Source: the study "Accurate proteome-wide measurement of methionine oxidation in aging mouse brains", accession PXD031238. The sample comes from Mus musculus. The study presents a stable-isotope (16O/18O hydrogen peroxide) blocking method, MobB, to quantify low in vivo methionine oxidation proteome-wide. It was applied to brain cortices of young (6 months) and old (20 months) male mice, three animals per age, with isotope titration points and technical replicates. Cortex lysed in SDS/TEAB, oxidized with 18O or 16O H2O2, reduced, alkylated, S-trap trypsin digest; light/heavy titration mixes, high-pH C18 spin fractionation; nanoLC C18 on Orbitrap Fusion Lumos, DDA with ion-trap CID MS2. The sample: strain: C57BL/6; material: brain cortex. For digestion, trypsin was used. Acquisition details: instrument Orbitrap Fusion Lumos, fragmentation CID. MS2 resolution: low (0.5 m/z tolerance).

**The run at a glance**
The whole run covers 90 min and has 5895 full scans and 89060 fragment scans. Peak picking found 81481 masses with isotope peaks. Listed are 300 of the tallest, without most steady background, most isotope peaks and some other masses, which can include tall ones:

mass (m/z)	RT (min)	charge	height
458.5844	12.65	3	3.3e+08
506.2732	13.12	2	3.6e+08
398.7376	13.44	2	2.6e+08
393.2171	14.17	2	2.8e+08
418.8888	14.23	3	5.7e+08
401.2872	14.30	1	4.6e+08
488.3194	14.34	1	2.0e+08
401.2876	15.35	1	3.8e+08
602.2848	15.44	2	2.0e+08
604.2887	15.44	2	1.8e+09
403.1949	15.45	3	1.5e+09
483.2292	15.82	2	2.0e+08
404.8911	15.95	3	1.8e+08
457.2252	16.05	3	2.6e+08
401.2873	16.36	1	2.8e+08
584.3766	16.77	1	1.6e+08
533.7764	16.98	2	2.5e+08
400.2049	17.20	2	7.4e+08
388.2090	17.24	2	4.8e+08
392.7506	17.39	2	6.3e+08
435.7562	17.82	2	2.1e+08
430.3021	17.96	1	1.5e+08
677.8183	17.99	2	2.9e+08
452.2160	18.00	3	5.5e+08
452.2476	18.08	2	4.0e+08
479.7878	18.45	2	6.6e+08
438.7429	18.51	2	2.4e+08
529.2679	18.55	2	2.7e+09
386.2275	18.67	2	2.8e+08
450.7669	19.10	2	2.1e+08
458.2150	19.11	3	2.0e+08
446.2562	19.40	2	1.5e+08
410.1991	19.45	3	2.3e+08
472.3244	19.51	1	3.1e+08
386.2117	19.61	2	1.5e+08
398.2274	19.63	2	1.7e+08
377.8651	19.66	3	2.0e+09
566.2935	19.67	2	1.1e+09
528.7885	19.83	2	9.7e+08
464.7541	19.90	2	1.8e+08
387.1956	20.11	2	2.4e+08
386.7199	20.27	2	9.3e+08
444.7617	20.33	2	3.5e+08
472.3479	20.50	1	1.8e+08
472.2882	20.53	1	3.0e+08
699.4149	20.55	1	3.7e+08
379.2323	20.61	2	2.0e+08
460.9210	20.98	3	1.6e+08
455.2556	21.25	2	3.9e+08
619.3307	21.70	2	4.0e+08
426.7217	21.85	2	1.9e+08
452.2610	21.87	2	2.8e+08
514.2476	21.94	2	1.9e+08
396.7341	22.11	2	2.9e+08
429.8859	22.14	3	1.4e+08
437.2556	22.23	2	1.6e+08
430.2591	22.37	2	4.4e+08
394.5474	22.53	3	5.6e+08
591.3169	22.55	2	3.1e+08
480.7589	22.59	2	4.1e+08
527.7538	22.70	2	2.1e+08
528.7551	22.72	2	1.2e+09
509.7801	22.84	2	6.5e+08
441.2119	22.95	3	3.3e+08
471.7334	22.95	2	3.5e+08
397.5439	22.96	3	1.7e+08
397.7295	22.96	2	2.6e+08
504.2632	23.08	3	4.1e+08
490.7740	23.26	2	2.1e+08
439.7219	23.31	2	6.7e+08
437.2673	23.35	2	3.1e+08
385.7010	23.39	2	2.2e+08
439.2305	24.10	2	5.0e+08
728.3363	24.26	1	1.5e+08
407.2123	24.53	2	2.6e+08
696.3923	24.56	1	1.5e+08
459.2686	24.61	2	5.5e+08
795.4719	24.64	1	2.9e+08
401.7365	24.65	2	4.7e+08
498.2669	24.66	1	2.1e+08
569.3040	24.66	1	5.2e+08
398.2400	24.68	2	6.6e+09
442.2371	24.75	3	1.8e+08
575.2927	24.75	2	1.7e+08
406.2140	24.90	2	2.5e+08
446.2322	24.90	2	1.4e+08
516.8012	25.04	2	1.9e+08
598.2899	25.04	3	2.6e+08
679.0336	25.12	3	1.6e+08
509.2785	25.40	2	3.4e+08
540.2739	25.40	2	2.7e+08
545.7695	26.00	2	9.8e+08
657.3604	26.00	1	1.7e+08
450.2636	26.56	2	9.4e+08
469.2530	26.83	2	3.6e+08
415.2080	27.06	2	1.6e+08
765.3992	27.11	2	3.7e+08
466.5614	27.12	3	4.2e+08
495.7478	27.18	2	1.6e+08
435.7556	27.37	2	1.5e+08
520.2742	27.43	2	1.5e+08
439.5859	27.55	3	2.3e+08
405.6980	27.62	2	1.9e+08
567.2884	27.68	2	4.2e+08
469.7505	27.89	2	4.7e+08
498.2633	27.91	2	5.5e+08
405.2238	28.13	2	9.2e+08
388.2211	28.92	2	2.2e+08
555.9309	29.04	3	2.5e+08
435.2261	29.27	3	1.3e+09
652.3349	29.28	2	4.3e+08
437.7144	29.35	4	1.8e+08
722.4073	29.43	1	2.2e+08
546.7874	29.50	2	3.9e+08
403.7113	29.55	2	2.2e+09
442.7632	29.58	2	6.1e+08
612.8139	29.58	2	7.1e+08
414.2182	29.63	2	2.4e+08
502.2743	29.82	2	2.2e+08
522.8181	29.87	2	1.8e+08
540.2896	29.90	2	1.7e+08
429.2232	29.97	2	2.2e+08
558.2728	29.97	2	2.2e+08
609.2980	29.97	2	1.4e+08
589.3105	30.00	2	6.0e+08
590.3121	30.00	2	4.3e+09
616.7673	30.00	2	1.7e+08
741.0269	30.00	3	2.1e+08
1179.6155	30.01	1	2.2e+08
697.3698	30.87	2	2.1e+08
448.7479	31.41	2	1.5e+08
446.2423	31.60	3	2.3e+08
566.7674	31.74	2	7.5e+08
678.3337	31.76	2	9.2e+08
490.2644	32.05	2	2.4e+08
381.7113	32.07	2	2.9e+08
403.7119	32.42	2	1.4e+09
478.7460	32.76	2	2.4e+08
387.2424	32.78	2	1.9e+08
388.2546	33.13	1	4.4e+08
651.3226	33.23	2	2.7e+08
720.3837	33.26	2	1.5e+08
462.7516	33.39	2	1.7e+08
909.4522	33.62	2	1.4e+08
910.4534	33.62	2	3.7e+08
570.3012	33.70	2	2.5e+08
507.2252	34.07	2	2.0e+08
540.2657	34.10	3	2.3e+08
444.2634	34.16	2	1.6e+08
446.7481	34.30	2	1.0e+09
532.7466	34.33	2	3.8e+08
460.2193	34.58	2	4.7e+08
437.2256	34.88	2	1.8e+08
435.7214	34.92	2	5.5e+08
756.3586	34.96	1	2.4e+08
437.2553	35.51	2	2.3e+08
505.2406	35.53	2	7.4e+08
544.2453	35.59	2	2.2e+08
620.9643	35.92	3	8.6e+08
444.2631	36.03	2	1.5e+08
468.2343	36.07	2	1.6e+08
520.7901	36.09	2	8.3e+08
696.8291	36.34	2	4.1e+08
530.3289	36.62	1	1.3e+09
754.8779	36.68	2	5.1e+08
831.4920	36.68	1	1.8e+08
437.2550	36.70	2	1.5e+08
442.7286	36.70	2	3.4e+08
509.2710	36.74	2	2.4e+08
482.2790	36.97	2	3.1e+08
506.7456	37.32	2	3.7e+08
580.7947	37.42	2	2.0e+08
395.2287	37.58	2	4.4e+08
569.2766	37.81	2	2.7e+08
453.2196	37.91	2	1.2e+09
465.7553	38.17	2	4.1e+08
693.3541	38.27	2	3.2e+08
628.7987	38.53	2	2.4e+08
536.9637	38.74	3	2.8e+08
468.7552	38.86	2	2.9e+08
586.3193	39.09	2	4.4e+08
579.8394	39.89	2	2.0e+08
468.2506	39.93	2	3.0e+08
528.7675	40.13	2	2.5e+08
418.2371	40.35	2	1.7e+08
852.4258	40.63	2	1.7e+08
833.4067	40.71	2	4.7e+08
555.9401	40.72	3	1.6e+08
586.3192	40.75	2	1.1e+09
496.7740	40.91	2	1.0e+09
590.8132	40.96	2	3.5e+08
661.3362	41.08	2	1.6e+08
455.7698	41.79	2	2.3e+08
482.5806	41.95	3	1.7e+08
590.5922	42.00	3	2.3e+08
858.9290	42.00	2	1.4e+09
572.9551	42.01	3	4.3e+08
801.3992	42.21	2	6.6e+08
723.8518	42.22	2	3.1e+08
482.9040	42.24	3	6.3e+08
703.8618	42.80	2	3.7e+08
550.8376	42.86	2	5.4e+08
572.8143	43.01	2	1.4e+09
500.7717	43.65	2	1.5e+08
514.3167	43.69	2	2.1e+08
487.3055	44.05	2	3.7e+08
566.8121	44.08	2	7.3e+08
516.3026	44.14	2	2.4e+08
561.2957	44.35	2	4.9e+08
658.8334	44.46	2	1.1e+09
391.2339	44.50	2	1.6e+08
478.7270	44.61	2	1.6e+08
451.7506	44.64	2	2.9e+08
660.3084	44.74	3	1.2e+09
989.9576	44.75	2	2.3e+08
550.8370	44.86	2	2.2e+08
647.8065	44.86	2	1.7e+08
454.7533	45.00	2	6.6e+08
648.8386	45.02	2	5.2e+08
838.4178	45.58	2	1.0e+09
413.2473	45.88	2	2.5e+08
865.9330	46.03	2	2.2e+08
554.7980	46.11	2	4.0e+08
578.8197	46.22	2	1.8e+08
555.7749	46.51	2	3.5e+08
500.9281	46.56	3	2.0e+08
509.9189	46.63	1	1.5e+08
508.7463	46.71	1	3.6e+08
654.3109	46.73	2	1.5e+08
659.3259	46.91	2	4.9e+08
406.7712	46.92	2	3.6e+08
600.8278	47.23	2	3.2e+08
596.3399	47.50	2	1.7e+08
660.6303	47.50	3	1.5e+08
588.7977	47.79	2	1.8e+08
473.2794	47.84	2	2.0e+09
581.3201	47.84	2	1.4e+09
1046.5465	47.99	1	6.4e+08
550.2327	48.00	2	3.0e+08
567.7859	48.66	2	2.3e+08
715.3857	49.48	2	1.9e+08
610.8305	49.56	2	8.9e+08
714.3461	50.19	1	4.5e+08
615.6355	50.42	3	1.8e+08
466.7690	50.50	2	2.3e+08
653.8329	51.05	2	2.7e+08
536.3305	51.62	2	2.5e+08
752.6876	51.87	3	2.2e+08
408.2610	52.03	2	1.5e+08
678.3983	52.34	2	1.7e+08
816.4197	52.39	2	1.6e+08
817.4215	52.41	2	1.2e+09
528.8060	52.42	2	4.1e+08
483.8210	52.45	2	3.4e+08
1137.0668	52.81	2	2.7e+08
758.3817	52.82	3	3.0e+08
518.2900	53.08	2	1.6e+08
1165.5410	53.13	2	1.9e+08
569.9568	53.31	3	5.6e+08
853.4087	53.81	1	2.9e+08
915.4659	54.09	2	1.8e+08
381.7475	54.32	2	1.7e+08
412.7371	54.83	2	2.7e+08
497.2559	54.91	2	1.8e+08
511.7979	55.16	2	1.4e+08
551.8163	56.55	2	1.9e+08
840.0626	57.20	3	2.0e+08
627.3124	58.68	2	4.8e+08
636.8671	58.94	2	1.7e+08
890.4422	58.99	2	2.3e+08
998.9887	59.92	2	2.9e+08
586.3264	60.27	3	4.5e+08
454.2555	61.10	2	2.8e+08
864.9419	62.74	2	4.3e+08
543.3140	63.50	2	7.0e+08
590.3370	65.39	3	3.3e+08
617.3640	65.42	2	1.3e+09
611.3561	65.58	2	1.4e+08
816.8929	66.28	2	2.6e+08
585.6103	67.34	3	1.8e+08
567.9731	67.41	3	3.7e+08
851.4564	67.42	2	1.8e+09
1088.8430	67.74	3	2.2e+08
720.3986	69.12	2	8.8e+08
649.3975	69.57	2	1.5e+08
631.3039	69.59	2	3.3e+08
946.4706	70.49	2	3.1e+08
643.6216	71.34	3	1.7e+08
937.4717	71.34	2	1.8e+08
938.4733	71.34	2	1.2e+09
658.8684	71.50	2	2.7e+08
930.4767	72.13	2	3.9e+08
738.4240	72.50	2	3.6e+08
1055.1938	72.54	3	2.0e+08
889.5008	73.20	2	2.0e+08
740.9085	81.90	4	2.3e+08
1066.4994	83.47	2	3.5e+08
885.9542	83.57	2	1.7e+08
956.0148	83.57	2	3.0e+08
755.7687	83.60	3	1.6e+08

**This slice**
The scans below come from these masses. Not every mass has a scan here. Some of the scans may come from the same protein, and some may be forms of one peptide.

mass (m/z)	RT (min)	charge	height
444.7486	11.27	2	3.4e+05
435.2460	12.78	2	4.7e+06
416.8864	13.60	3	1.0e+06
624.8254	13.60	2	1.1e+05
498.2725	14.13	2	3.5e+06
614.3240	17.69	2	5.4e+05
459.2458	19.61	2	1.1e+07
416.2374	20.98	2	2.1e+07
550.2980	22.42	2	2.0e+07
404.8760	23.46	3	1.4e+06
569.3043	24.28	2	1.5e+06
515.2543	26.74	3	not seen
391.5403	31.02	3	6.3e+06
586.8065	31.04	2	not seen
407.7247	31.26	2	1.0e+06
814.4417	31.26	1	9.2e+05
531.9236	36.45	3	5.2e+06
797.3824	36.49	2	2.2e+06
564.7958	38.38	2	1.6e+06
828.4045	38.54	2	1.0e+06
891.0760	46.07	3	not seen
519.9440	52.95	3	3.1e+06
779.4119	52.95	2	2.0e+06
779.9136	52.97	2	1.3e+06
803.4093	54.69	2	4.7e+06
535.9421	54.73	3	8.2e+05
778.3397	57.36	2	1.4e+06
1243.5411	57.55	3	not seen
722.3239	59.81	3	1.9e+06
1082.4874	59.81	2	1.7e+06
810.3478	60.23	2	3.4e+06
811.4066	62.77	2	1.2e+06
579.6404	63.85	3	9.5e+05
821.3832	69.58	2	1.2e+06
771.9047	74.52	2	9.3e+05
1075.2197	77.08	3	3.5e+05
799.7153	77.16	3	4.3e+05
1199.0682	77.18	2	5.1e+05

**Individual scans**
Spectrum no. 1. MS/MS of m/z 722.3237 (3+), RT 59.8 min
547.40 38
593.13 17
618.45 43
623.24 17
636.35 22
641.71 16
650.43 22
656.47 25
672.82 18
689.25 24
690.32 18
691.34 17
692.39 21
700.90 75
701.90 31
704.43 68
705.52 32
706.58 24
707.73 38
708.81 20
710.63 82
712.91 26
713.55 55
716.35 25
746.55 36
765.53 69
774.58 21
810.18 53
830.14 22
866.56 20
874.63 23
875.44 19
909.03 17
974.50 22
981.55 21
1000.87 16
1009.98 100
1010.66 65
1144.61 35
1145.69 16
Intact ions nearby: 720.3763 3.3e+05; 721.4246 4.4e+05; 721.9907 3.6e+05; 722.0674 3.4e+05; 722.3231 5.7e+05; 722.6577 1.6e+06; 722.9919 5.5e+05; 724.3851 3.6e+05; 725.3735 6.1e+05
Assignments:
y5 547.40
y6 +A 618.45
y7 +Q 746.55
y8 +Q 874.63
y10^2 +YF 593.13
y11^2 +N[+0.9840] 650.43
y12^2 +T 700.90
y14^2 +EE 830.14
b5 636.35
b7 +ET 866.56
b8 +N[+0.9840] 981.55
b9 +Y 1144.61
b11^2 +FQ 710.63
b12^2 +Q 774.58
b13^2 +A 810.18
b16^2 +SEL 974.50
b17^2 +A 1009.98
b15-18^2 909.03
b9 M+1 1145.69
Proposed peptide: YDDIEETN[+0.9840]YFQQASELAK (confidence 90%) or YDDIEETNYFQ[+0.9840]QASELAK (confidence 5%)
The doubt is over which residue is modified.
From: NADH-ubiquinone oxidoreductase 75 kDa subunit, mitochondrial (Ndufs1, Q91VD9)

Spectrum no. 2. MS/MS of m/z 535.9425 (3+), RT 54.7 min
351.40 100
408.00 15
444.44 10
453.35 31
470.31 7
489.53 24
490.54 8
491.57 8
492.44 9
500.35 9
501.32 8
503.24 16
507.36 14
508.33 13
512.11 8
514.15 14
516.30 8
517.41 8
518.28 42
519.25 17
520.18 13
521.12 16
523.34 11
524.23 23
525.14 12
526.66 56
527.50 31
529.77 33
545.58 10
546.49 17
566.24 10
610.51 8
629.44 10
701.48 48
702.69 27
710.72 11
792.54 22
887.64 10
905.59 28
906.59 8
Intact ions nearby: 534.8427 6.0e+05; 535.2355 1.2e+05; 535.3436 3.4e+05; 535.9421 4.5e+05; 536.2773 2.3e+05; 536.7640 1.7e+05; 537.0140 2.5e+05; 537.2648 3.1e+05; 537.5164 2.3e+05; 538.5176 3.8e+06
Assignments:
y6 701.48
y6^2 351.40
y7^2 +I 408.00
y8^2 +Y 489.53
y10^2 +EI 610.51
y12^2 +SI 710.72
b5 516.30
b6 +I 629.44
b7 +Y 792.54
b8 +I 905.59
b8^2 453.35
b10^2 +PE 566.24
b8-18^2 444.44
b8 M+1 906.59
Proposed peptide: ADSIEIYIPEAQTR (confidence 90%)
From: Disks large-associated protein 2 (Dlgap2, Q8BJ42) (or a close relative)

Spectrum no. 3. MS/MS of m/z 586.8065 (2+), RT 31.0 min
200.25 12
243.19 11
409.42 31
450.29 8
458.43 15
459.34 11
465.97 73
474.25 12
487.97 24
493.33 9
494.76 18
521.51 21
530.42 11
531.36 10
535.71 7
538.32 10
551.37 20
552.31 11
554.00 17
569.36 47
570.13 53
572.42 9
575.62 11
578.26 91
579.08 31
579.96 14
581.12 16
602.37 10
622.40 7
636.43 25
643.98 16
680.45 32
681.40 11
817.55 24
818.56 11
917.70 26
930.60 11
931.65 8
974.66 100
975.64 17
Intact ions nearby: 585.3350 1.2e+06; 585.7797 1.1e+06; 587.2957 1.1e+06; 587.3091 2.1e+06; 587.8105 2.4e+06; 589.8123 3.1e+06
Assignments:
y3 +QFR 450.29
y4 +T 551.37
y5 +E 680.45
y6 +H 817.55
y6^2 409.42
y7 +L 930.60
y7^2 465.97
y8^2 +E 530.42
b2 +IE 243.19
b4 +LH 493.33
b5 +E 622.40
precursor-18^2 578.26
y5 M+1 681.40
y6 M+1 818.56
y7 M+1 931.65
Proposed peptide: IELHETQFR (confidence 99%)
From: Calcipressin-2 (Rcan2, Q9JHG2)

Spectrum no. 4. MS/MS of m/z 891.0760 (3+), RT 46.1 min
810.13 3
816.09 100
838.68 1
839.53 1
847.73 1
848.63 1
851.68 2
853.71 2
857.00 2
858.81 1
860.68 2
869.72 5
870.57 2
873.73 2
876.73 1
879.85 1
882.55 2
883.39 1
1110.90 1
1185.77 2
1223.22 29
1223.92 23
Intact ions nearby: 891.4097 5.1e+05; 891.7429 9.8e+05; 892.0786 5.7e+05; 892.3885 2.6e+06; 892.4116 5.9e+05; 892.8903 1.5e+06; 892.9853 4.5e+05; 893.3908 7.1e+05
Assignments: no assignments
Proposed peptide: no reliable match

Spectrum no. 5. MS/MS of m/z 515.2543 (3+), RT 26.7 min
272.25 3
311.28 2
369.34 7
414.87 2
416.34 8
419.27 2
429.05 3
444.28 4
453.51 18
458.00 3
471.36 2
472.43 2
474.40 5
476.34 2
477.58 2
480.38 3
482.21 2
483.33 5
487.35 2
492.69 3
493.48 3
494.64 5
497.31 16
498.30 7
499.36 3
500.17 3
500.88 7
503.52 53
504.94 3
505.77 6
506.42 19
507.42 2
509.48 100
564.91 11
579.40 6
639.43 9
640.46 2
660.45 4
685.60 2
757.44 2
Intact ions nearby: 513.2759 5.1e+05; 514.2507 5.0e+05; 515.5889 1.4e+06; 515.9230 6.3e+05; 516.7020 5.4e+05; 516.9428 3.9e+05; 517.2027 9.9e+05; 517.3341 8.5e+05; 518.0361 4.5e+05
Assignments:
y4 416.34
y5 +Y 579.40
y8^2 +PTQ 453.51
y9^2 +T 503.52
y12^2 +EPS 660.45
b6 639.43
b9^2 +PTQ 483.33
b10^2 +Y 564.91
b13^2 +GAL 685.60
precursor-18^3 509.48
b6 M+1 640.46
Proposed peptide: HSEPSTPTQYGALR (confidence 99%)
From: Disks large-associated protein 2 (Dlgap2, Q8BJ42)

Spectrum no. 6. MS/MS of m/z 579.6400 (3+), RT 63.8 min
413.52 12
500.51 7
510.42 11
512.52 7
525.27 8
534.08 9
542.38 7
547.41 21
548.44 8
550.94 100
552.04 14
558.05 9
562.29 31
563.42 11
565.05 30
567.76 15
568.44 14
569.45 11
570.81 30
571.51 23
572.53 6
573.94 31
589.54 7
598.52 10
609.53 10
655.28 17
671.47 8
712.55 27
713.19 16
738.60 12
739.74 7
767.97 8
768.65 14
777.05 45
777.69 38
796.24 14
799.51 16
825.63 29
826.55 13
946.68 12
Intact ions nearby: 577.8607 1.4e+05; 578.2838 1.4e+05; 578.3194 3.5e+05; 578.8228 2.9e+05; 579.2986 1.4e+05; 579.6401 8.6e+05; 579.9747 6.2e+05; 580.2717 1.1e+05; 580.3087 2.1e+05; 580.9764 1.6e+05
Assignments:
y4 510.42
y5 +V 609.53
y6 +E 738.60
y7^2 +S 413.52
y9^2 +QI 534.08
y10^2 +E 598.52
y11^2 +L 655.28
y12^2 +D 712.55
y13^2 +E 777.05
y14^3 +P 550.94
b5 542.38
b6 +E 671.47
b7 +Q 799.51
b9^2 +IS 500.51
b10^2 +E 565.05
b14^2 796.24
y10-18^2 589.54
y7 or y14^2 825.63
precursor-18^3 573.94
y6 M+1 739.74
Proposed peptide: SPEDLEQISEVLIHK (confidence 99%)
From: VPS10 domain-containing receptor SorCS1 (Sorcs1, Q9JLC4)

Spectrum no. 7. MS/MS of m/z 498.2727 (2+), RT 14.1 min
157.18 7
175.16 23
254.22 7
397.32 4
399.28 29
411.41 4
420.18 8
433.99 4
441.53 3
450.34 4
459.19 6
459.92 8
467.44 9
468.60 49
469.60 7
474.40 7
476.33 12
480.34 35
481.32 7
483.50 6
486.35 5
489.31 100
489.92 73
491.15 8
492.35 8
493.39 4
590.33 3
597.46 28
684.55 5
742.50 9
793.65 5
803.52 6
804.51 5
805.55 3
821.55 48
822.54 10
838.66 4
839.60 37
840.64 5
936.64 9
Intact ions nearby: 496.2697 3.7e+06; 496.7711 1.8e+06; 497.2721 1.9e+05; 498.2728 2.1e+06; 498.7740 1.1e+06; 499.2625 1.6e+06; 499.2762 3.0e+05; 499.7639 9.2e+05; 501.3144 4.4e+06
Assignments:
y1 +R 175.16
y3 +SH 399.28
y6 +TIE 742.50
y7 +P 839.60
b2 +RP 254.22
b4 +TI 468.60
b5 +E 597.46
b6 +S 684.55
b7 +H 821.55
y1-18 157.18
b4-18 450.34
b7-18 803.52
precursor-18^2 489.31
b4 M+1 469.60
y7 M+1 840.64
Proposed peptide: RPTIESHR (confidence 99%)
From: Calcium/calmodulin-dependent protein kinase kinase 1 (Camkk1, Q8VBY2)

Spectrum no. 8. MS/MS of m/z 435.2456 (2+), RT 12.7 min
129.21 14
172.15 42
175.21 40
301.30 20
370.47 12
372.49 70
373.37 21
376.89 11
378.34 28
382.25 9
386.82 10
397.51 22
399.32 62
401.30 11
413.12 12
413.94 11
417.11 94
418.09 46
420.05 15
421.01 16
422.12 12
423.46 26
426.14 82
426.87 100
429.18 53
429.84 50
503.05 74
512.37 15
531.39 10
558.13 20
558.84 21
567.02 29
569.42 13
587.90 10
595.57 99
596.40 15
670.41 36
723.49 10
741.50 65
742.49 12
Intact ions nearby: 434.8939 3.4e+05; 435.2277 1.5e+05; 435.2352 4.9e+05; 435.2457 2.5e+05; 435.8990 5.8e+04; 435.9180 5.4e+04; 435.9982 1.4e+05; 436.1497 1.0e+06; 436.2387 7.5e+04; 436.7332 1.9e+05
Assignments: no assignments
Proposed peptide: unknown

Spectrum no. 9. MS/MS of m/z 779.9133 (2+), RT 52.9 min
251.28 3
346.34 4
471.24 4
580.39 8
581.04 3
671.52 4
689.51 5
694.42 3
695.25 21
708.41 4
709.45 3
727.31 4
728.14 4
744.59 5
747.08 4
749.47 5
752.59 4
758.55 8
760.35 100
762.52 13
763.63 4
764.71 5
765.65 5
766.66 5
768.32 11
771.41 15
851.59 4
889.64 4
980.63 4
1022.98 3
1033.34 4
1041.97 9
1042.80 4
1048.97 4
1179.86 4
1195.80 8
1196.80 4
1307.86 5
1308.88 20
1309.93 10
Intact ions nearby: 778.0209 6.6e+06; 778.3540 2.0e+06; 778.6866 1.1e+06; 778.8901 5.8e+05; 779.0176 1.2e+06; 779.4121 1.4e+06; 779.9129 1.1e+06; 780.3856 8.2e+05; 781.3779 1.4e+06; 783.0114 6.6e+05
Assignments:
y5 694.42
y11 1307.86
b2 +HI 251.28
b6 708.41
b3-18 346.34
Proposed peptide: HILSQEGVWGLYR at M+1 (confidence 65%) or another sequence or form (confidence 35%)
From: Mitochondrial adenyl nucleotide antiporter SLC25A23 (Slc25a23, Q6GQS1), if the peptide is right

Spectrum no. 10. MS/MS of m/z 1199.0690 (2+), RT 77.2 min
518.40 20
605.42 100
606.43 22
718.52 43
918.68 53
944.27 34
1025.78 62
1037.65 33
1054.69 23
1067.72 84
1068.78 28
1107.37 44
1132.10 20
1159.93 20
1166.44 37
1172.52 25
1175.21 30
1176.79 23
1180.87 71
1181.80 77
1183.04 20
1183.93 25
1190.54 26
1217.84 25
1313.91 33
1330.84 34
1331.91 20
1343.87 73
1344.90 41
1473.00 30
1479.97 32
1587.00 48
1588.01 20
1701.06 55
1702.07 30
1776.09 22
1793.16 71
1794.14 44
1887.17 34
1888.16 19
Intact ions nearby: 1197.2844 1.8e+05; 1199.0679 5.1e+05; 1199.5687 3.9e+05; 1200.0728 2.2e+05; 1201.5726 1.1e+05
Assignments:
y5 518.40
y6 +S 605.42
y7 +I 718.52
y9 +SL 918.68
b8 1054.69
b9 +Y 1217.84
b10 +I 1330.84
b8-17 1037.65
y6 M+1 606.43
b10 M+1 1331.91
Proposed peptide: ALYYWNNEYIM[+15.9949]SLISDNAAK at M+2 (confidence 85%) or another sequence or form (confidence 15%)
From: MKIAA0044 protein (Ppp2r5c, Q6ZQK4)

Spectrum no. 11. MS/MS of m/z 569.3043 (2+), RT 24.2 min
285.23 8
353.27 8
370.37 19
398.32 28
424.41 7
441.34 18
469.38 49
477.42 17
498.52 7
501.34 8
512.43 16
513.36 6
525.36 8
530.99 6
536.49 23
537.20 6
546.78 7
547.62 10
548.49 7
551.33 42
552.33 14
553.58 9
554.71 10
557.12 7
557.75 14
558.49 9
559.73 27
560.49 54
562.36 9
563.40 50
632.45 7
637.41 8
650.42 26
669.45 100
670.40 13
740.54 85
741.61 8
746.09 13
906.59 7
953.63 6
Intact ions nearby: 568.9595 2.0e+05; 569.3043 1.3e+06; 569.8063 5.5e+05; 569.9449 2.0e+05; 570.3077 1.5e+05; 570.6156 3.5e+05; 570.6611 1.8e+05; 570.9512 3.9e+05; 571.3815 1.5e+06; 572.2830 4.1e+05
Assignments:
y5 501.34
y7 +PA 669.45
y8 +A 740.54
y11 +GGV 953.63
y11^2 477.42
b5 398.32
b6 +A 469.38
b8 +PA 637.41
b11 +GPD 906.59
a5 370.37
a6 441.34
precursor-18^2 560.49
y7 M+1 670.40
y8 M+1 741.61
Proposed peptide: LAGGVAPAGPDGR (confidence 99%)
From: Kelch repeat and BTB domain-containing protein 11 (Kbtbd11, Q8BNW9)

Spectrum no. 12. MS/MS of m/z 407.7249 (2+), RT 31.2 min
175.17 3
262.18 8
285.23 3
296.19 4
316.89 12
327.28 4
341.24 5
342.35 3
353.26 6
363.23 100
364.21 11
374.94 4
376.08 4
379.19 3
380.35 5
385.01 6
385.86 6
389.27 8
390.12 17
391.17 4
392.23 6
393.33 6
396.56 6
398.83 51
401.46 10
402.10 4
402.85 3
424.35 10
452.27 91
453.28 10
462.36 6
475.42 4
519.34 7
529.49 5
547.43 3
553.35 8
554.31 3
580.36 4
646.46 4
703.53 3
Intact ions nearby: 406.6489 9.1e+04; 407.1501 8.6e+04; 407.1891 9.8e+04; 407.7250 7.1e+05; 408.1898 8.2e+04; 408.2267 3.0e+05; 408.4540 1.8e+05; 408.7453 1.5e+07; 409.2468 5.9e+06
Assignments:
y1 +R 175.17
y2 +S 262.18
y3 +T 363.23
y4 +V 462.36
y5 +G 519.34
y6^2 +L 316.89
y7 +A 703.53
b3 +[-17.0265]-QAL 296.19
b4 +G 353.26
b5 +V 452.27
b6 +T 553.35
a5 424.35
precursor-18^2 398.83
y3 M+1 364.21
b5 M+1 453.28
b6 M+1 554.31
Proposed peptide: [-17.0265]-QALGVTSR (confidence 99%)
From: Mitochondrial adenyl nucleotide antiporter SLC25A23 (Slc25a23, Q6GQS1)

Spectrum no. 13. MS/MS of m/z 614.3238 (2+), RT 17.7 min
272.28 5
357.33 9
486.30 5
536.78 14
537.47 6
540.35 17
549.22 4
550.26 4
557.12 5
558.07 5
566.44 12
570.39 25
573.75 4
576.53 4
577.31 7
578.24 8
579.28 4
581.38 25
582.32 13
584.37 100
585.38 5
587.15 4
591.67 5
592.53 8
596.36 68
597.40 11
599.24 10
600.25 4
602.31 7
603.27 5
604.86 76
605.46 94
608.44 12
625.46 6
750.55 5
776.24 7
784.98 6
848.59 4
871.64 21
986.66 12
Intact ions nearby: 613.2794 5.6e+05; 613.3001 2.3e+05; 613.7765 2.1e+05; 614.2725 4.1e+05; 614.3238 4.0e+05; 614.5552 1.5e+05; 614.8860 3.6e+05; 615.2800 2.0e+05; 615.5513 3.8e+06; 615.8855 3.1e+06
Assignments:
y2 +PR 272.28
y6 625.46
b3 +IKD 357.33
y6-17 608.44
b5-17 584.37
b5-17 M+1 585.38
Proposed peptide: IKDPM[+15.9949]PQGAPR at M+2 (confidence 30%) or another sequence or form (confidence 70%)
From: Phosphatidylinositol 3,4,5-trisphosphate-dependent Rac exchanger 1 protein (Prex1, Q69ZK0), if the peptide is right

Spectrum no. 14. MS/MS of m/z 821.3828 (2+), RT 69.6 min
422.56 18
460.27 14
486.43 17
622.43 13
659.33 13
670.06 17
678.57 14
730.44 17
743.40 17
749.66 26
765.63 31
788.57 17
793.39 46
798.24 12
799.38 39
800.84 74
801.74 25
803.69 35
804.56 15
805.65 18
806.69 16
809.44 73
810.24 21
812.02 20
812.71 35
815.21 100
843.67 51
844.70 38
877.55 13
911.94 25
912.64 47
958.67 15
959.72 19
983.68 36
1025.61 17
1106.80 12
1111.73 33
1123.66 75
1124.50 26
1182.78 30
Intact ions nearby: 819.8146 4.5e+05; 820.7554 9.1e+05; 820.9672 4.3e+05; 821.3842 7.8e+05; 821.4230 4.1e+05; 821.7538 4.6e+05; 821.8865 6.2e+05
Assignments:
y5 678.57
y6 +S 765.63
y7 +F 912.64
y8 +A 983.68
y10 +GA 1111.73
y11 +A 1182.78
Proposed peptide: M[+15.9949]FYAGAAFSDFLQR at M+2 (confidence 70%) or another sequence or form (confidence 30%)
From: Diacylglycerol kinase iota (Dgki, D3YWQ0), if the peptide is right

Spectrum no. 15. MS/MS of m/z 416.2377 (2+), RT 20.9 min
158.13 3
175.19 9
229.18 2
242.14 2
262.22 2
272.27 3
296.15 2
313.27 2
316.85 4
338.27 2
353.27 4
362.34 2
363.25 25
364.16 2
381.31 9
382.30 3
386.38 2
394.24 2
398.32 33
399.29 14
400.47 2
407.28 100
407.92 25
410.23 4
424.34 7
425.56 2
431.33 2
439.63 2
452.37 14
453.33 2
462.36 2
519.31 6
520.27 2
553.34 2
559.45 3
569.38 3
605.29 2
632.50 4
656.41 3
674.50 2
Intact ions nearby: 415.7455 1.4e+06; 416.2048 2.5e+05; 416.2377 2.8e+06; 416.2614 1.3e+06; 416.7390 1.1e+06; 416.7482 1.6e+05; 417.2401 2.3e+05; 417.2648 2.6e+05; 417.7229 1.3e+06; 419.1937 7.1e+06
Against scan 12, the neutral mass is about 17.03 Da heavier. Recurring here: scan 12's y1, y2, y3, y4, y5 and y6^2.
Assignments:
y1 +R 175.19
y2 +S 262.22
y3 +T 363.25
y4 +V 462.36
y5 +G 519.31
y6 +L 632.50
y6^2 316.85
y1-17 158.13
b3-17 296.15
b4-17 353.27
b5-17 452.37
precursor-18^2 407.28
y3 M+1 364.16
b5-17 M+1 453.33
y5 M+1 520.27
Proposed peptide: QALGVTSR (confidence 99%)
From: Mitochondrial adenyl nucleotide antiporter SLC25A23 (Slc25a23, Q6GQS1)

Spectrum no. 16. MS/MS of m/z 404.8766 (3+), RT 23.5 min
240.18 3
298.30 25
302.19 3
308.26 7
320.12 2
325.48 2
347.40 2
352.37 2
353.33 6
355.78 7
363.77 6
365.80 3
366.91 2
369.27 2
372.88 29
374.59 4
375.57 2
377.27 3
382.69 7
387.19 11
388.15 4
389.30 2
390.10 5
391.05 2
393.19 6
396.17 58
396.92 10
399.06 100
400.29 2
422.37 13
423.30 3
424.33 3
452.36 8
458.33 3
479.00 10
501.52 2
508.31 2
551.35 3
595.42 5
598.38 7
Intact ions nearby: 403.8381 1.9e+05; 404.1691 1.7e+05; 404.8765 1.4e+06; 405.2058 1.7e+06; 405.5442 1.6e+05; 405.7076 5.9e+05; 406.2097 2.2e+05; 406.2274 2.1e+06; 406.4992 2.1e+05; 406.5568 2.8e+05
Assignments:
y3 +MAR 377.27
y6^2 +ETH 372.88
y7^2 +V 422.37
y8^2 +L 479.00
b5 598.38
precursor-18^3 399.06
Proposed peptide: QQLVETHMAR (confidence 98%)
From: Amyloid-beta precursor protein (App, P12023)

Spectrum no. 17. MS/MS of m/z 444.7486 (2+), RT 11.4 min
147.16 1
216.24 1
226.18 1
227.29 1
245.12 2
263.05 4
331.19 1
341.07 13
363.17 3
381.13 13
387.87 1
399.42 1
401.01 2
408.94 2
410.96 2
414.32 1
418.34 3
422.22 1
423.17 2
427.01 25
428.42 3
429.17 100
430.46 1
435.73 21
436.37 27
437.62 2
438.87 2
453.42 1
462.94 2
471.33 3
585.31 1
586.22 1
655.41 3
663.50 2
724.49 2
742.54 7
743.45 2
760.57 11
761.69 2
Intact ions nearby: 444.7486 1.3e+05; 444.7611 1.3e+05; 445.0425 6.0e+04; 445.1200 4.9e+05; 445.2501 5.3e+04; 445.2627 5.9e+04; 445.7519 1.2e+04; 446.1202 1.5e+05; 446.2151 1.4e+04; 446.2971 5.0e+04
Assignments:
y4 418.34
b4 471.33
b6 +PS 655.41
b7 +S 742.54
precursor-18^2 435.73
b7 M+1 743.45
Proposed peptide: RVQSPSSK (confidence 90%)
From: Mitoguardin 2 (Miga2, Q8BK03)

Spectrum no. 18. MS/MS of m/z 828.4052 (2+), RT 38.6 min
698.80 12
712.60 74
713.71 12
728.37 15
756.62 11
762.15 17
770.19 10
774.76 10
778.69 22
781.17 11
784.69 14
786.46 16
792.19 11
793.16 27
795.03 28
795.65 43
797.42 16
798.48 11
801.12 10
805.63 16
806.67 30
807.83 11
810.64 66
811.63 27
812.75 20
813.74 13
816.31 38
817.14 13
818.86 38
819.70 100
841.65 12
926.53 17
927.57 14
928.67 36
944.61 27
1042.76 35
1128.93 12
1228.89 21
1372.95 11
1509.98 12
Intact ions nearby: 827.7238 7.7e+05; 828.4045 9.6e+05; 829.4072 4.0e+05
Assignments:
y6 712.60
y7 +E 841.65
y8 +S 928.67
y9 +N 1042.76
y10 +W 1228.89
y12 +GS 1372.95
y14^2 +PD 793.16
b7 728.37
b9 +SE 944.61
b14 1509.98
b8-18 797.42
b9-18 926.53
precursor-18^2 819.70
y6 M+1 713.71
Proposed peptide: APDGSWNSEPQQVIK (confidence 99%)
From: Rho guanine nucleotide exchange factor 10 (Arhgef10, Q8C033)

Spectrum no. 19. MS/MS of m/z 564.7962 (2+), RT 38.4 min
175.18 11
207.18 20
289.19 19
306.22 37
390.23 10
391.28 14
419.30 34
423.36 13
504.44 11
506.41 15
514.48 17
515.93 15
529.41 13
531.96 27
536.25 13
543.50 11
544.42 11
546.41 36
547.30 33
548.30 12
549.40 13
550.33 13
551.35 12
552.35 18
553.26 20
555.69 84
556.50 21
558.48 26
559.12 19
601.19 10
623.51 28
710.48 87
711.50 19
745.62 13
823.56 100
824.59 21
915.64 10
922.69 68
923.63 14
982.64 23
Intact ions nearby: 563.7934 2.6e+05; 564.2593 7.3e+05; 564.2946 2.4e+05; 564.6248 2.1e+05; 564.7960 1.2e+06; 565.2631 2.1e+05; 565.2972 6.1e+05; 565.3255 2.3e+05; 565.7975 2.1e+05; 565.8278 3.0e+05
Assignments:
y3 +YIK 423.36
y4 +E 552.35
y5 +A 623.51
y6 +S 710.48
y7 +L 823.56
y8 +V 922.69
b5 504.44
precursor-17^2 555.69
y6 M+1 711.50
y7 M+1 824.59
y8 M+1 923.63
Proposed peptide: GM[+15.9949]VLSAEYIK at M+2 (confidence 99%)
From: Diacylglycerol lipase-alpha (Dagla, Q6WQJ1)

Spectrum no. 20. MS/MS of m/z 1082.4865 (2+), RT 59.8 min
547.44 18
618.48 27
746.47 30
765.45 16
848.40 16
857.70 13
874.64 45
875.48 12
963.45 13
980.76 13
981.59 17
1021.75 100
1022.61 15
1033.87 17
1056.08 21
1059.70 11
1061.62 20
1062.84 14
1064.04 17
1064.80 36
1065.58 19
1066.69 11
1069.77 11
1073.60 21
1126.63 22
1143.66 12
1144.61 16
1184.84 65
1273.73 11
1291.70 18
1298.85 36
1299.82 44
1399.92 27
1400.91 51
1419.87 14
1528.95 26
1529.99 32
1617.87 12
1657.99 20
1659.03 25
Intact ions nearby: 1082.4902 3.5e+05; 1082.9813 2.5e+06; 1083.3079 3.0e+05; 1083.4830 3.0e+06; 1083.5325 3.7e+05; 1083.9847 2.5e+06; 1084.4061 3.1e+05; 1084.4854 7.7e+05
Relative to scan 1, this peptide measures about 0.99 Da lighter. Shared peaks include that scan's y5, y7 and y8.
Assignments:
y5 547.44
y7 +QA 746.47
y8 +Q 874.64
y9 +F 1021.75
y10 +Y 1184.84
y11 +N 1298.85
y12 +T 1399.92
y13 +E 1528.95
y14 +E 1657.99
b6 765.45
b8 +TN 980.76
b9 +Y 1143.66
b13 1617.87
y8-17 857.70
b7-18 848.40
b8-17 963.45
b9-17 1126.63
b10-17 1273.73
b5-18 or y6 618.48
precursor-18^2 1073.60
y8 M+1 875.48
y9 M+1 1022.61
y14 M+1 1659.03
Proposed peptide: YDDIEETNYFQQASELAK (confidence 99%)
From: NADH-ubiquinone oxidoreductase 75 kDa subunit, mitochondrial (Ndufs1, Q91VD9)

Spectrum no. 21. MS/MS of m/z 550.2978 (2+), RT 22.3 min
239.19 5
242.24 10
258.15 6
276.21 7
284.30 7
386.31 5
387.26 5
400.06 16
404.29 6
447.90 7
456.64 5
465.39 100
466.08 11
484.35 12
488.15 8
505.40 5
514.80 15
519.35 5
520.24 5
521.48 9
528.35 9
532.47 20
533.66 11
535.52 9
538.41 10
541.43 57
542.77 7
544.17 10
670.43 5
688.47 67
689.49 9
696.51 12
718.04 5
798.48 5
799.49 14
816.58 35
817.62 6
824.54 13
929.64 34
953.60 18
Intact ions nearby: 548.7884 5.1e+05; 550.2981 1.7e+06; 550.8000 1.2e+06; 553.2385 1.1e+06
Assignments:
y3 +QEK 404.29
y5 +HF 688.47
y6 +Q 816.58
y7 +I 929.64
y7^2 465.39
y8^2 +V 514.80
b3 +AVI 284.30
b6 +QHF 696.51
b7 +Q 824.54
b8 +E 953.60
y3-18 386.31
y3-17 387.26
y5-18 670.43
y6-18 798.48
y6-17 799.49
y6-18^2 400.06
b5-17 532.47
a5 521.48
precursor-18^2 541.43
y5 M+1 689.49
y6 M+1 817.62
Proposed peptide: AVIQHFQEK (confidence 95%)
From: Amyloid-beta precursor protein (App, P12023)

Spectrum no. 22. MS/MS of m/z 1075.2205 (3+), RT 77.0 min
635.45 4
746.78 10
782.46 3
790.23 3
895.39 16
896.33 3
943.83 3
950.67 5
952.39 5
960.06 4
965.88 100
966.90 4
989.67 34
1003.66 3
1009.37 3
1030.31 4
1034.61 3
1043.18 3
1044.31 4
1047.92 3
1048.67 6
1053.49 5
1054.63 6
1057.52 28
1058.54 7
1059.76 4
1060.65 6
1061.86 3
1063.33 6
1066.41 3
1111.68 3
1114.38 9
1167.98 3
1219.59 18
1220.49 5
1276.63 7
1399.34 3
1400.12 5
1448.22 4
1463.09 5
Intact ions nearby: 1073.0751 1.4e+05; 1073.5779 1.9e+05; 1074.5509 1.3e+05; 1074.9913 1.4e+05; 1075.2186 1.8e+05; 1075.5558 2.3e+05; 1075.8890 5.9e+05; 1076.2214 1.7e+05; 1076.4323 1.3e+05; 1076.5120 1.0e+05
Assignments:
y13^2 746.78
y16^2 +PLS 895.39
y19^2 +PLN 1057.52
y20^2 +N 1114.38
y22^2 +PL 1219.59
y23^2 +N 1276.63
Proposed peptide: EEAPPM[+15.9949]NPLNPLNPLSPLN[+0.9840]PLNAHPSLYR at M+1 (confidence 40%) or EEAPPM[+15.9949]NPLNPLNPLSPLNPLN[+0.9840]AHPSLYR at M+1 (confidence 25%) or EEAPPM[+15.9949]NPLNPLNPLSPLNPLNAHPSLYR at M+2 (confidence 15%) or EEAPPM[+15.9949]NPLNPLN[+0.9840]PLSPLNPLNAHPSLYR at M+1 (confidence 5%)
Deamidation and a 13C precursor both add about 1 Da.
From: Voltage-dependent R-type calcium channel subunit alpha-1E (Cacna1e, Q61290)

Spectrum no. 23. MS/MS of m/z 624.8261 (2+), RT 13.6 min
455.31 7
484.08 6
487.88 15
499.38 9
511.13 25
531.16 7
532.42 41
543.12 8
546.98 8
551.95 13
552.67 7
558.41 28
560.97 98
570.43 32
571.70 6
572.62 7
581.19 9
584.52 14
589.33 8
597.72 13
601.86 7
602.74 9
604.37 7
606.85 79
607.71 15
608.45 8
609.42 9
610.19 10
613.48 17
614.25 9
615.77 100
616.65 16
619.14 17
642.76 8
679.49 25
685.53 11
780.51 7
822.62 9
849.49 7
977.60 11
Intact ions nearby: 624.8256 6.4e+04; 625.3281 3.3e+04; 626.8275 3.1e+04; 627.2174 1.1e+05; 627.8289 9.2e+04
Assignments:
y4 499.38
y5 +A 570.43
y6 +D 685.53
y7 +H 822.62
y8^2 +S 455.31
y9^2 +G 484.08
y10^2 +P 532.42
y11^2 +G 560.97
b7 679.49
b9 +AV 849.49
b10 +Q 977.60
precursor-18^2 615.77
Proposed peptide: KGPGSHDAVQPR (confidence 99%)
From: RalBP1-associated Eps domain-containing protein 1 (Reps1, O54916)

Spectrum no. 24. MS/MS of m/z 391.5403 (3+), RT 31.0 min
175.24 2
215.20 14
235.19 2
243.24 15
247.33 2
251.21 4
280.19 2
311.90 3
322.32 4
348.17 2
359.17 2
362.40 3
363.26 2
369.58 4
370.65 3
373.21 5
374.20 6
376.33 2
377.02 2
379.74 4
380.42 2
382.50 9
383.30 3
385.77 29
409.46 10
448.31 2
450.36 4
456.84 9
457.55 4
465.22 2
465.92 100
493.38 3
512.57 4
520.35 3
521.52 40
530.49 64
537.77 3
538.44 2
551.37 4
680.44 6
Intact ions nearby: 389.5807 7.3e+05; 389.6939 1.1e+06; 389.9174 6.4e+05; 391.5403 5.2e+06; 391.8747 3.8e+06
Same neutral mass as scan 3, at another charge and at about the same time. Shared peaks include that scan's b2, b4, y3, y4, y5, y6^2, y7^2 and y8^2.
Assignments:
y1 +R 175.24
y2 +F 322.32
y3 +Q 450.36
y4 +T 551.37
y5 +E 680.44
y6^2 +H 409.46
y7^2 +L 465.92
y8^2 +E 530.49
b2 +IE 243.24
b4 +LH 493.38
b5^2 +E 311.90
b6^2 +T 362.40
y7-18^2 456.84
y8-18^2 521.52
a2 215.20
precursor-18^3 385.77
Proposed peptide: IELHETQFR (confidence 99%)
From: Calcipressin-2 (Rcan2, Q9JHG2)

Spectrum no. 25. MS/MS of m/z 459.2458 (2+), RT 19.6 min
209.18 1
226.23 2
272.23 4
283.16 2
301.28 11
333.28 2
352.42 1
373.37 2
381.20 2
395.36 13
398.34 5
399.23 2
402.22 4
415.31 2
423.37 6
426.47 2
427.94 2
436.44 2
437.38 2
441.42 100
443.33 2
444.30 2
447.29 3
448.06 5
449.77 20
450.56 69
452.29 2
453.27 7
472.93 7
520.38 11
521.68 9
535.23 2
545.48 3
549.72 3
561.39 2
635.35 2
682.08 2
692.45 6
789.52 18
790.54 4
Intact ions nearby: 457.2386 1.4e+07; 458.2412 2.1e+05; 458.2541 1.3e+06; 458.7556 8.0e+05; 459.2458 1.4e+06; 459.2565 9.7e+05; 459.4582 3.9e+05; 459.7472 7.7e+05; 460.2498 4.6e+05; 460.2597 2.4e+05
Assignments:
y3 +PTR 373.37
y4 +F 520.38
y6 +GD 692.45
y7 +P 789.52
y7^2 395.36
b3 +KPG 283.16
b4 +D 398.34
b5 +F 545.48
b4-17 381.20
precursor-18^2 450.56
b4 M+1 399.23
y7 M+1 790.54
Proposed peptide: KPGDFPTR (confidence 99%)
From: Immunoglobulin-like domain-containing receptor 2 (Ildr2, B5TVM2)

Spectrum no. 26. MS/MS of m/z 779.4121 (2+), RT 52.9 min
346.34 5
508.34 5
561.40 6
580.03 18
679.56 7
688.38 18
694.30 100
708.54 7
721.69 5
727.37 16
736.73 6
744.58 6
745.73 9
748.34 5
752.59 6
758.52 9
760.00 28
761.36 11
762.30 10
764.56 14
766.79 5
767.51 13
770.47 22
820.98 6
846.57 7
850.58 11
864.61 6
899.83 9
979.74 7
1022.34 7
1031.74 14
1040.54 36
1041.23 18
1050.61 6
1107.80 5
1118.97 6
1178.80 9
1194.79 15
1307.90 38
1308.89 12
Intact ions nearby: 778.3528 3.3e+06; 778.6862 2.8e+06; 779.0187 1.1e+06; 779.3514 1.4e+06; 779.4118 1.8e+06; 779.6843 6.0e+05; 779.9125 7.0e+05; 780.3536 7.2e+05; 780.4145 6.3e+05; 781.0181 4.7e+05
Assignments:
y4 508.34
y5 +W 694.30
y7 +GV 850.58
y8 +E 979.74
y10 +SQ 1194.79
y11 +L 1307.90
b6 708.54
b8 +GV 864.61
b9 +W 1050.61
b3-18 346.34
b5-18 561.40
b7-17 748.34
b8-18 846.57
precursor-18^2 770.47
y11 M+1 1308.89
Proposed peptide: HILSQEGVWGLYR (confidence 99%)
From: Mitochondrial adenyl nucleotide antiporter SLC25A23 (Slc25a23, Q6GQS1)

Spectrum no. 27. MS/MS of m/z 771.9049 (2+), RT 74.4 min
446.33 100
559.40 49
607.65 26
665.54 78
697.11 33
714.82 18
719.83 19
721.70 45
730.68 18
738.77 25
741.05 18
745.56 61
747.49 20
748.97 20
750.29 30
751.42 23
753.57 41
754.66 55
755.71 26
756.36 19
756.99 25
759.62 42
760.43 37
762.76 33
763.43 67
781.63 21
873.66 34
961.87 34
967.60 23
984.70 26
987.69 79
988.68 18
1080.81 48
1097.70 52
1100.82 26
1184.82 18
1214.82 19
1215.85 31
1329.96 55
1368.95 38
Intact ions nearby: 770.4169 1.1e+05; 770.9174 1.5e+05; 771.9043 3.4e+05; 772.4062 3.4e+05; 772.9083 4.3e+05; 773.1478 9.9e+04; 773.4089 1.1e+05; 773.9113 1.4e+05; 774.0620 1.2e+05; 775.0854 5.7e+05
Assignments:
y4 446.33
y5 +L 559.40
y6 +W 745.56
y7 +Q 873.66
y8 +N 987.69
y9 +L 1100.82
y10 +D 1215.85
y11 +N 1329.96
y11^2 665.54
b8 984.70
b9 +L 1097.70
b10 +S 1184.82
b12 +AL 1368.95
b7-17 781.63
b8-17 967.60
precursor-18^2 762.76
y8 M+1 988.68
Proposed peptide: NVNDLNQWLSALR (confidence 99%)
From: RasGAP-activating-like protein 1 (Rasal1, Q9Z268)

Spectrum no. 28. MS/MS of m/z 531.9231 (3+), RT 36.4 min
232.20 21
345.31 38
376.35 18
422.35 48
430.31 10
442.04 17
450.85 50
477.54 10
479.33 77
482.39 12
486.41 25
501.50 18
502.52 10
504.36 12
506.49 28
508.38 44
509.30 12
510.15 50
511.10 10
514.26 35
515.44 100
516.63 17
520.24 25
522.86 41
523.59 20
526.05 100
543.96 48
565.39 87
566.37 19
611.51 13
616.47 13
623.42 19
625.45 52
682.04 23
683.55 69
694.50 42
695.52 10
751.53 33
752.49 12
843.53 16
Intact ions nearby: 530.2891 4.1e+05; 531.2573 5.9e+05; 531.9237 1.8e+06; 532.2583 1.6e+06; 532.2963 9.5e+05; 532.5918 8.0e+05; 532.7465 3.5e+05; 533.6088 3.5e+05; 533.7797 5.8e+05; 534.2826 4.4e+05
Assignments:
y2 +GR 232.20
y3 +L 345.31
y4 +Y 508.38
y5 +G 565.39
y6 +E 694.50
b6 623.42
b7 +Q 751.53
b7^2 376.35
b9^2 +M[+15.9949]E 514.26
y4 M+1 509.30
y5 M+1 566.37
y6 M+1 695.52
b7 M+1 752.49
Proposed peptide: DLGHTVQM[+15.9949]EGYLGR at M+2 (confidence 99%)
From: Spectrin beta chain (Sptb, Q3UGX2)

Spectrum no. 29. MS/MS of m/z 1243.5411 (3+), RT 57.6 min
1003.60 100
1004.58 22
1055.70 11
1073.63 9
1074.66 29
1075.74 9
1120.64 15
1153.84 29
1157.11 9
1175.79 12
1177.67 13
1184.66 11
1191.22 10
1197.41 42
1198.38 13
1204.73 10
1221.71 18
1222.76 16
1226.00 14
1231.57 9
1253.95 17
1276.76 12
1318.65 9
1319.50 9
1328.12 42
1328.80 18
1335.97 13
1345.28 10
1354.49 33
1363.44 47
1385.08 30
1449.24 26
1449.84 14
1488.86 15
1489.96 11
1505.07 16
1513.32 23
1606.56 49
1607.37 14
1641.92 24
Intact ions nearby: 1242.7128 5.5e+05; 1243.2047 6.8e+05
Assignments:
y9 1003.60
y10 +A 1074.66
y11 +T 1175.79
y12 +T 1276.76
y14 +PD 1488.86
y26^2 1385.08
y27^2 +E 1449.24
y28^2 +Q 1513.32
y29^2 +W 1606.56
y30^2 +A 1641.92
y32^3 +GE 1157.11
b10 1073.63
b21^2 1120.64
b26^2 1363.44
b10-18 1055.70
b26-18^2 1354.49
y10 M+1 1075.74
y14 M+1 1489.96
Proposed peptide: SATGEAWQEIM[+15.9949]LSCLGEKGCEPDTTAPSGQNESER at M+1 (confidence 85%) or another sequence or form (confidence 15%)
From: Voltage-dependent R-type calcium channel subunit alpha-1E (Cacna1e, Q61290)

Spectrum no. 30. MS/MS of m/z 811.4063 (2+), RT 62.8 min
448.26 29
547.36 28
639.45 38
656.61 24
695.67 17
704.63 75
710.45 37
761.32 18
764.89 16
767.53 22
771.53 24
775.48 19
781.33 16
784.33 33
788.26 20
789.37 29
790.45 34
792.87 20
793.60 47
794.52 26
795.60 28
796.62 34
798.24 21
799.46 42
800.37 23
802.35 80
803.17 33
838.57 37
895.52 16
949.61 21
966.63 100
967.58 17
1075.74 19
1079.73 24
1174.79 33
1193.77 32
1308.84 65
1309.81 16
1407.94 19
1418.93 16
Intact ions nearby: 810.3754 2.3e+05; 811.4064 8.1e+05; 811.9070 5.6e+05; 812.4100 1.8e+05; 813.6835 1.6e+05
Assignments:
y4 448.26
y5 +V 547.36
y6 +Y 710.45
y7 +Q 838.57
y8 +Q 966.63
y9 +I 1079.73
y10 +N 1193.77
y11 +D 1308.84
y12 +V 1407.94
y12^2 704.63
y13^2 +L 761.32
b6 656.61
b7 +Q 784.33
b9 +QY 1075.74
b10 +V 1174.79
b12 +ED 1418.93
y8-17 949.61
y12-18^2 695.67
b6-17 639.45
b7-17 767.53
b8-17 895.52
precursor-18^2 802.35
y8 M+1 967.58
y11 M+1 1309.81
Proposed peptide: TLVDNIQQYVEDGK (confidence 99%)
From: Phosphatidylinositol 3,4,5-trisphosphate-dependent Rac exchanger 1 protein (Prex1, Q69ZK0)

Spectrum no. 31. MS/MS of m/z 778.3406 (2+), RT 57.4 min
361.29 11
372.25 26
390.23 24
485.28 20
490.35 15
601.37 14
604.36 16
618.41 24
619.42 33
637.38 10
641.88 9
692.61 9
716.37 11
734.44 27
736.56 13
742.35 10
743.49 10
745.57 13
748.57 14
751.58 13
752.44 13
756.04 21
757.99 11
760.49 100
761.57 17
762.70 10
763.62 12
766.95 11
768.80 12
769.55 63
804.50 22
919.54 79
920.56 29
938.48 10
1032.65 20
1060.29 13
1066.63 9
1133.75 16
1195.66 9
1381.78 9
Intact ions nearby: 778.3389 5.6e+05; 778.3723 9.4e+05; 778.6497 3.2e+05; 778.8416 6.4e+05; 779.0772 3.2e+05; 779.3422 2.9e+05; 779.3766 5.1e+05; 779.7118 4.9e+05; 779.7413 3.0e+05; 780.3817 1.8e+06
Assignments:
y2 +WR 361.29
y3 +E 490.35
y4 +Q 618.41
y5 +W 804.50
y6 +D 919.54
y7 +I 1032.65
y8 +T 1133.75
y10 +TM[+15.9949] 1381.78
y4-17 601.37
y6 M+1 920.56
Proposed peptide: DGTM[+15.9949]TIDWQEWR at M+2 (confidence 99%)
From: Mitochondrial adenyl nucleotide antiporter SLC25A23 (Slc25a23, Q6GQS1)

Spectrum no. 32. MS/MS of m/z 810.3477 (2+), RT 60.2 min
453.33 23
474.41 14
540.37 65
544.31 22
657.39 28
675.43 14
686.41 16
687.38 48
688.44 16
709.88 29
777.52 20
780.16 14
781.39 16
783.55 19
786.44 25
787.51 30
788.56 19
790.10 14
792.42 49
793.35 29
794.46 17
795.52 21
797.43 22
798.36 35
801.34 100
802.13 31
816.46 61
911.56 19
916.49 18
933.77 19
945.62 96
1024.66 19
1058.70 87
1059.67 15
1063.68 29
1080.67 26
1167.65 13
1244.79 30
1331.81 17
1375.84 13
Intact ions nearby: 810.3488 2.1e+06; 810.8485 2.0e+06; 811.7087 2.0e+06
Assignments: no assignments
Proposed peptide: unassigned

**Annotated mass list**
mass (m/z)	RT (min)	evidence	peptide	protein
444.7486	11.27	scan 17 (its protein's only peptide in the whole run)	RVQSPSSK	Miga2 (rests on one peptide)
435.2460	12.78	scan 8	unknown	-
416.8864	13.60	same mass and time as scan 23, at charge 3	KGPGSHDAVQPR	Reps1
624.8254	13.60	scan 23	KGPGSHDAVQPR	Reps1
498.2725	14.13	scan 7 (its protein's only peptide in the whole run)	RPTIESHR	Camkk1 (rests on one peptide)
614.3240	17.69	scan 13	IKDPM[+15.9949]PQGAPR at M+2 (only a guess)	Prex1, if the peptide is right
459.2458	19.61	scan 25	KPGDFPTR	Ildr2
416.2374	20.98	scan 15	QALGVTSR	Slc25a23
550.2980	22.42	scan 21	AVIQHFQEK	App
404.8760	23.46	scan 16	QQLVETHMAR	App
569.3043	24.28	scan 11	LAGGVAPAGPDGR	Kbtbd11
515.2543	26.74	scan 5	HSEPSTPTQYGALR	Dlgap2
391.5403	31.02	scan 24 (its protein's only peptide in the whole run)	IELHETQFR	Rcan2 (rests on one peptide)
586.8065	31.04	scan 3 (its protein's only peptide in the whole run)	IELHETQFR	Rcan2 (rests on one peptide)
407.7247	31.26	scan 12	[-17.0265]-QALGVTSR	Slc25a23
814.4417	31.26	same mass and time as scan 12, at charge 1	[-17.0265]-QALGVTSR	Slc25a23
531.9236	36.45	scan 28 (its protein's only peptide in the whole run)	DLGHTVQM[+15.9949]EGYLGR at M+2	Sptb (rests on one peptide)
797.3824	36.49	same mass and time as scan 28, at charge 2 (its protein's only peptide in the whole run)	DLGHTVQM[+15.9949]EGYLGR at M+2	Sptb (rests on one peptide)
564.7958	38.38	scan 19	GM[+15.9949]VLSAEYIK at M+2	Dagla
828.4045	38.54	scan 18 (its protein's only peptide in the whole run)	APDGSWNSEPQQVIK	Arhgef10 (rests on one peptide)
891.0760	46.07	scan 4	unknown	-
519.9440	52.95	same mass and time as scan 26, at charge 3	HILSQEGVWGLYR	Slc25a23
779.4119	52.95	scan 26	HILSQEGVWGLYR	Slc25a23
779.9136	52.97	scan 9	HILSQEGVWGLYR at M+1 (uncertain)	Slc25a23, if the peptide is right
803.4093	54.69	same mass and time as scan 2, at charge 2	ADSIEIYIPEAQTR	Dlgap2 (or a close relative)
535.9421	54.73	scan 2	ADSIEIYIPEAQTR	Dlgap2 (or a close relative)
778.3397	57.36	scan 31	DGTM[+15.9949]TIDWQEWR at M+2	Slc25a23
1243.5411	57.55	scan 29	SATGEAWQEIM[+15.9949]LSCLGEKGCEPDTTAPSGQNESER at M+1	Cacna1e
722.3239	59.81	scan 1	YDDIEETN[+0.9840]YFQQASELAK (site uncertain)	Ndufs1
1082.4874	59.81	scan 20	YDDIEETNYFQQASELAK	Ndufs1
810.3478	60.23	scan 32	unknown	-
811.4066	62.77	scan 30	TLVDNIQQYVEDGK	Prex1
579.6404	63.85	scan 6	SPEDLEQISEVLIHK	Sorcs1
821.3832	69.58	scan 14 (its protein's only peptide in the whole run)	M[+15.9949]FYAGAAFSDFLQR at M+2 (uncertain)	Dgki, if the peptide is right (rests on one peptide)
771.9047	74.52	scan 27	NVNDLNQWLSALR	Rasal1
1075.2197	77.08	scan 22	EEAPPM[+15.9949]NPLNPLNPLSPLN[+0.9840]PLNAHPSLYR at M+1 (uncertain)	Cacna1e
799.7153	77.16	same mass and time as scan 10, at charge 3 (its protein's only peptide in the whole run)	ALYYWNNEYIM[+15.9949]SLISDNAAK at M+2	Ppp2r5c (rests on one peptide)
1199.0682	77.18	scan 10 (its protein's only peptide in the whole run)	ALYYWNNEYIM[+15.9949]SLISDNAAK at M+2	Ppp2r5c (rests on one peptide)

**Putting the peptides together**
- Scans 2 and 5: 2 peptides of Disks large-associated protein 2 (Dlgap2, Q8BJ42). These scans cover residues 810-823 and 1045-1058 of its 1059 residues. 1 of the peptides could also come from a close relative.
- Scans 12, 15, 26 and 31: 3 peptides of Mitochondrial adenyl nucleotide antiporter SLC25A23 (Slc25a23, Q6GQS1). These scans cover residues 127-138, 423-435 and 460-467 of its 467 residues. Scan 9 may belong here too.
- Scans 16 and 21: 2 peptides of Amyloid-beta precursor protein (App, P12023). These scans cover residues 430-438 and 451-460 of its 770 residues.
- Scans 22 and 29: 2 peptides of Voltage-dependent R-type calcium channel subunit alpha-1E (Cacna1e, Q61290). These scans cover residues 801-829 and 1662-1696 of its 2272 residues.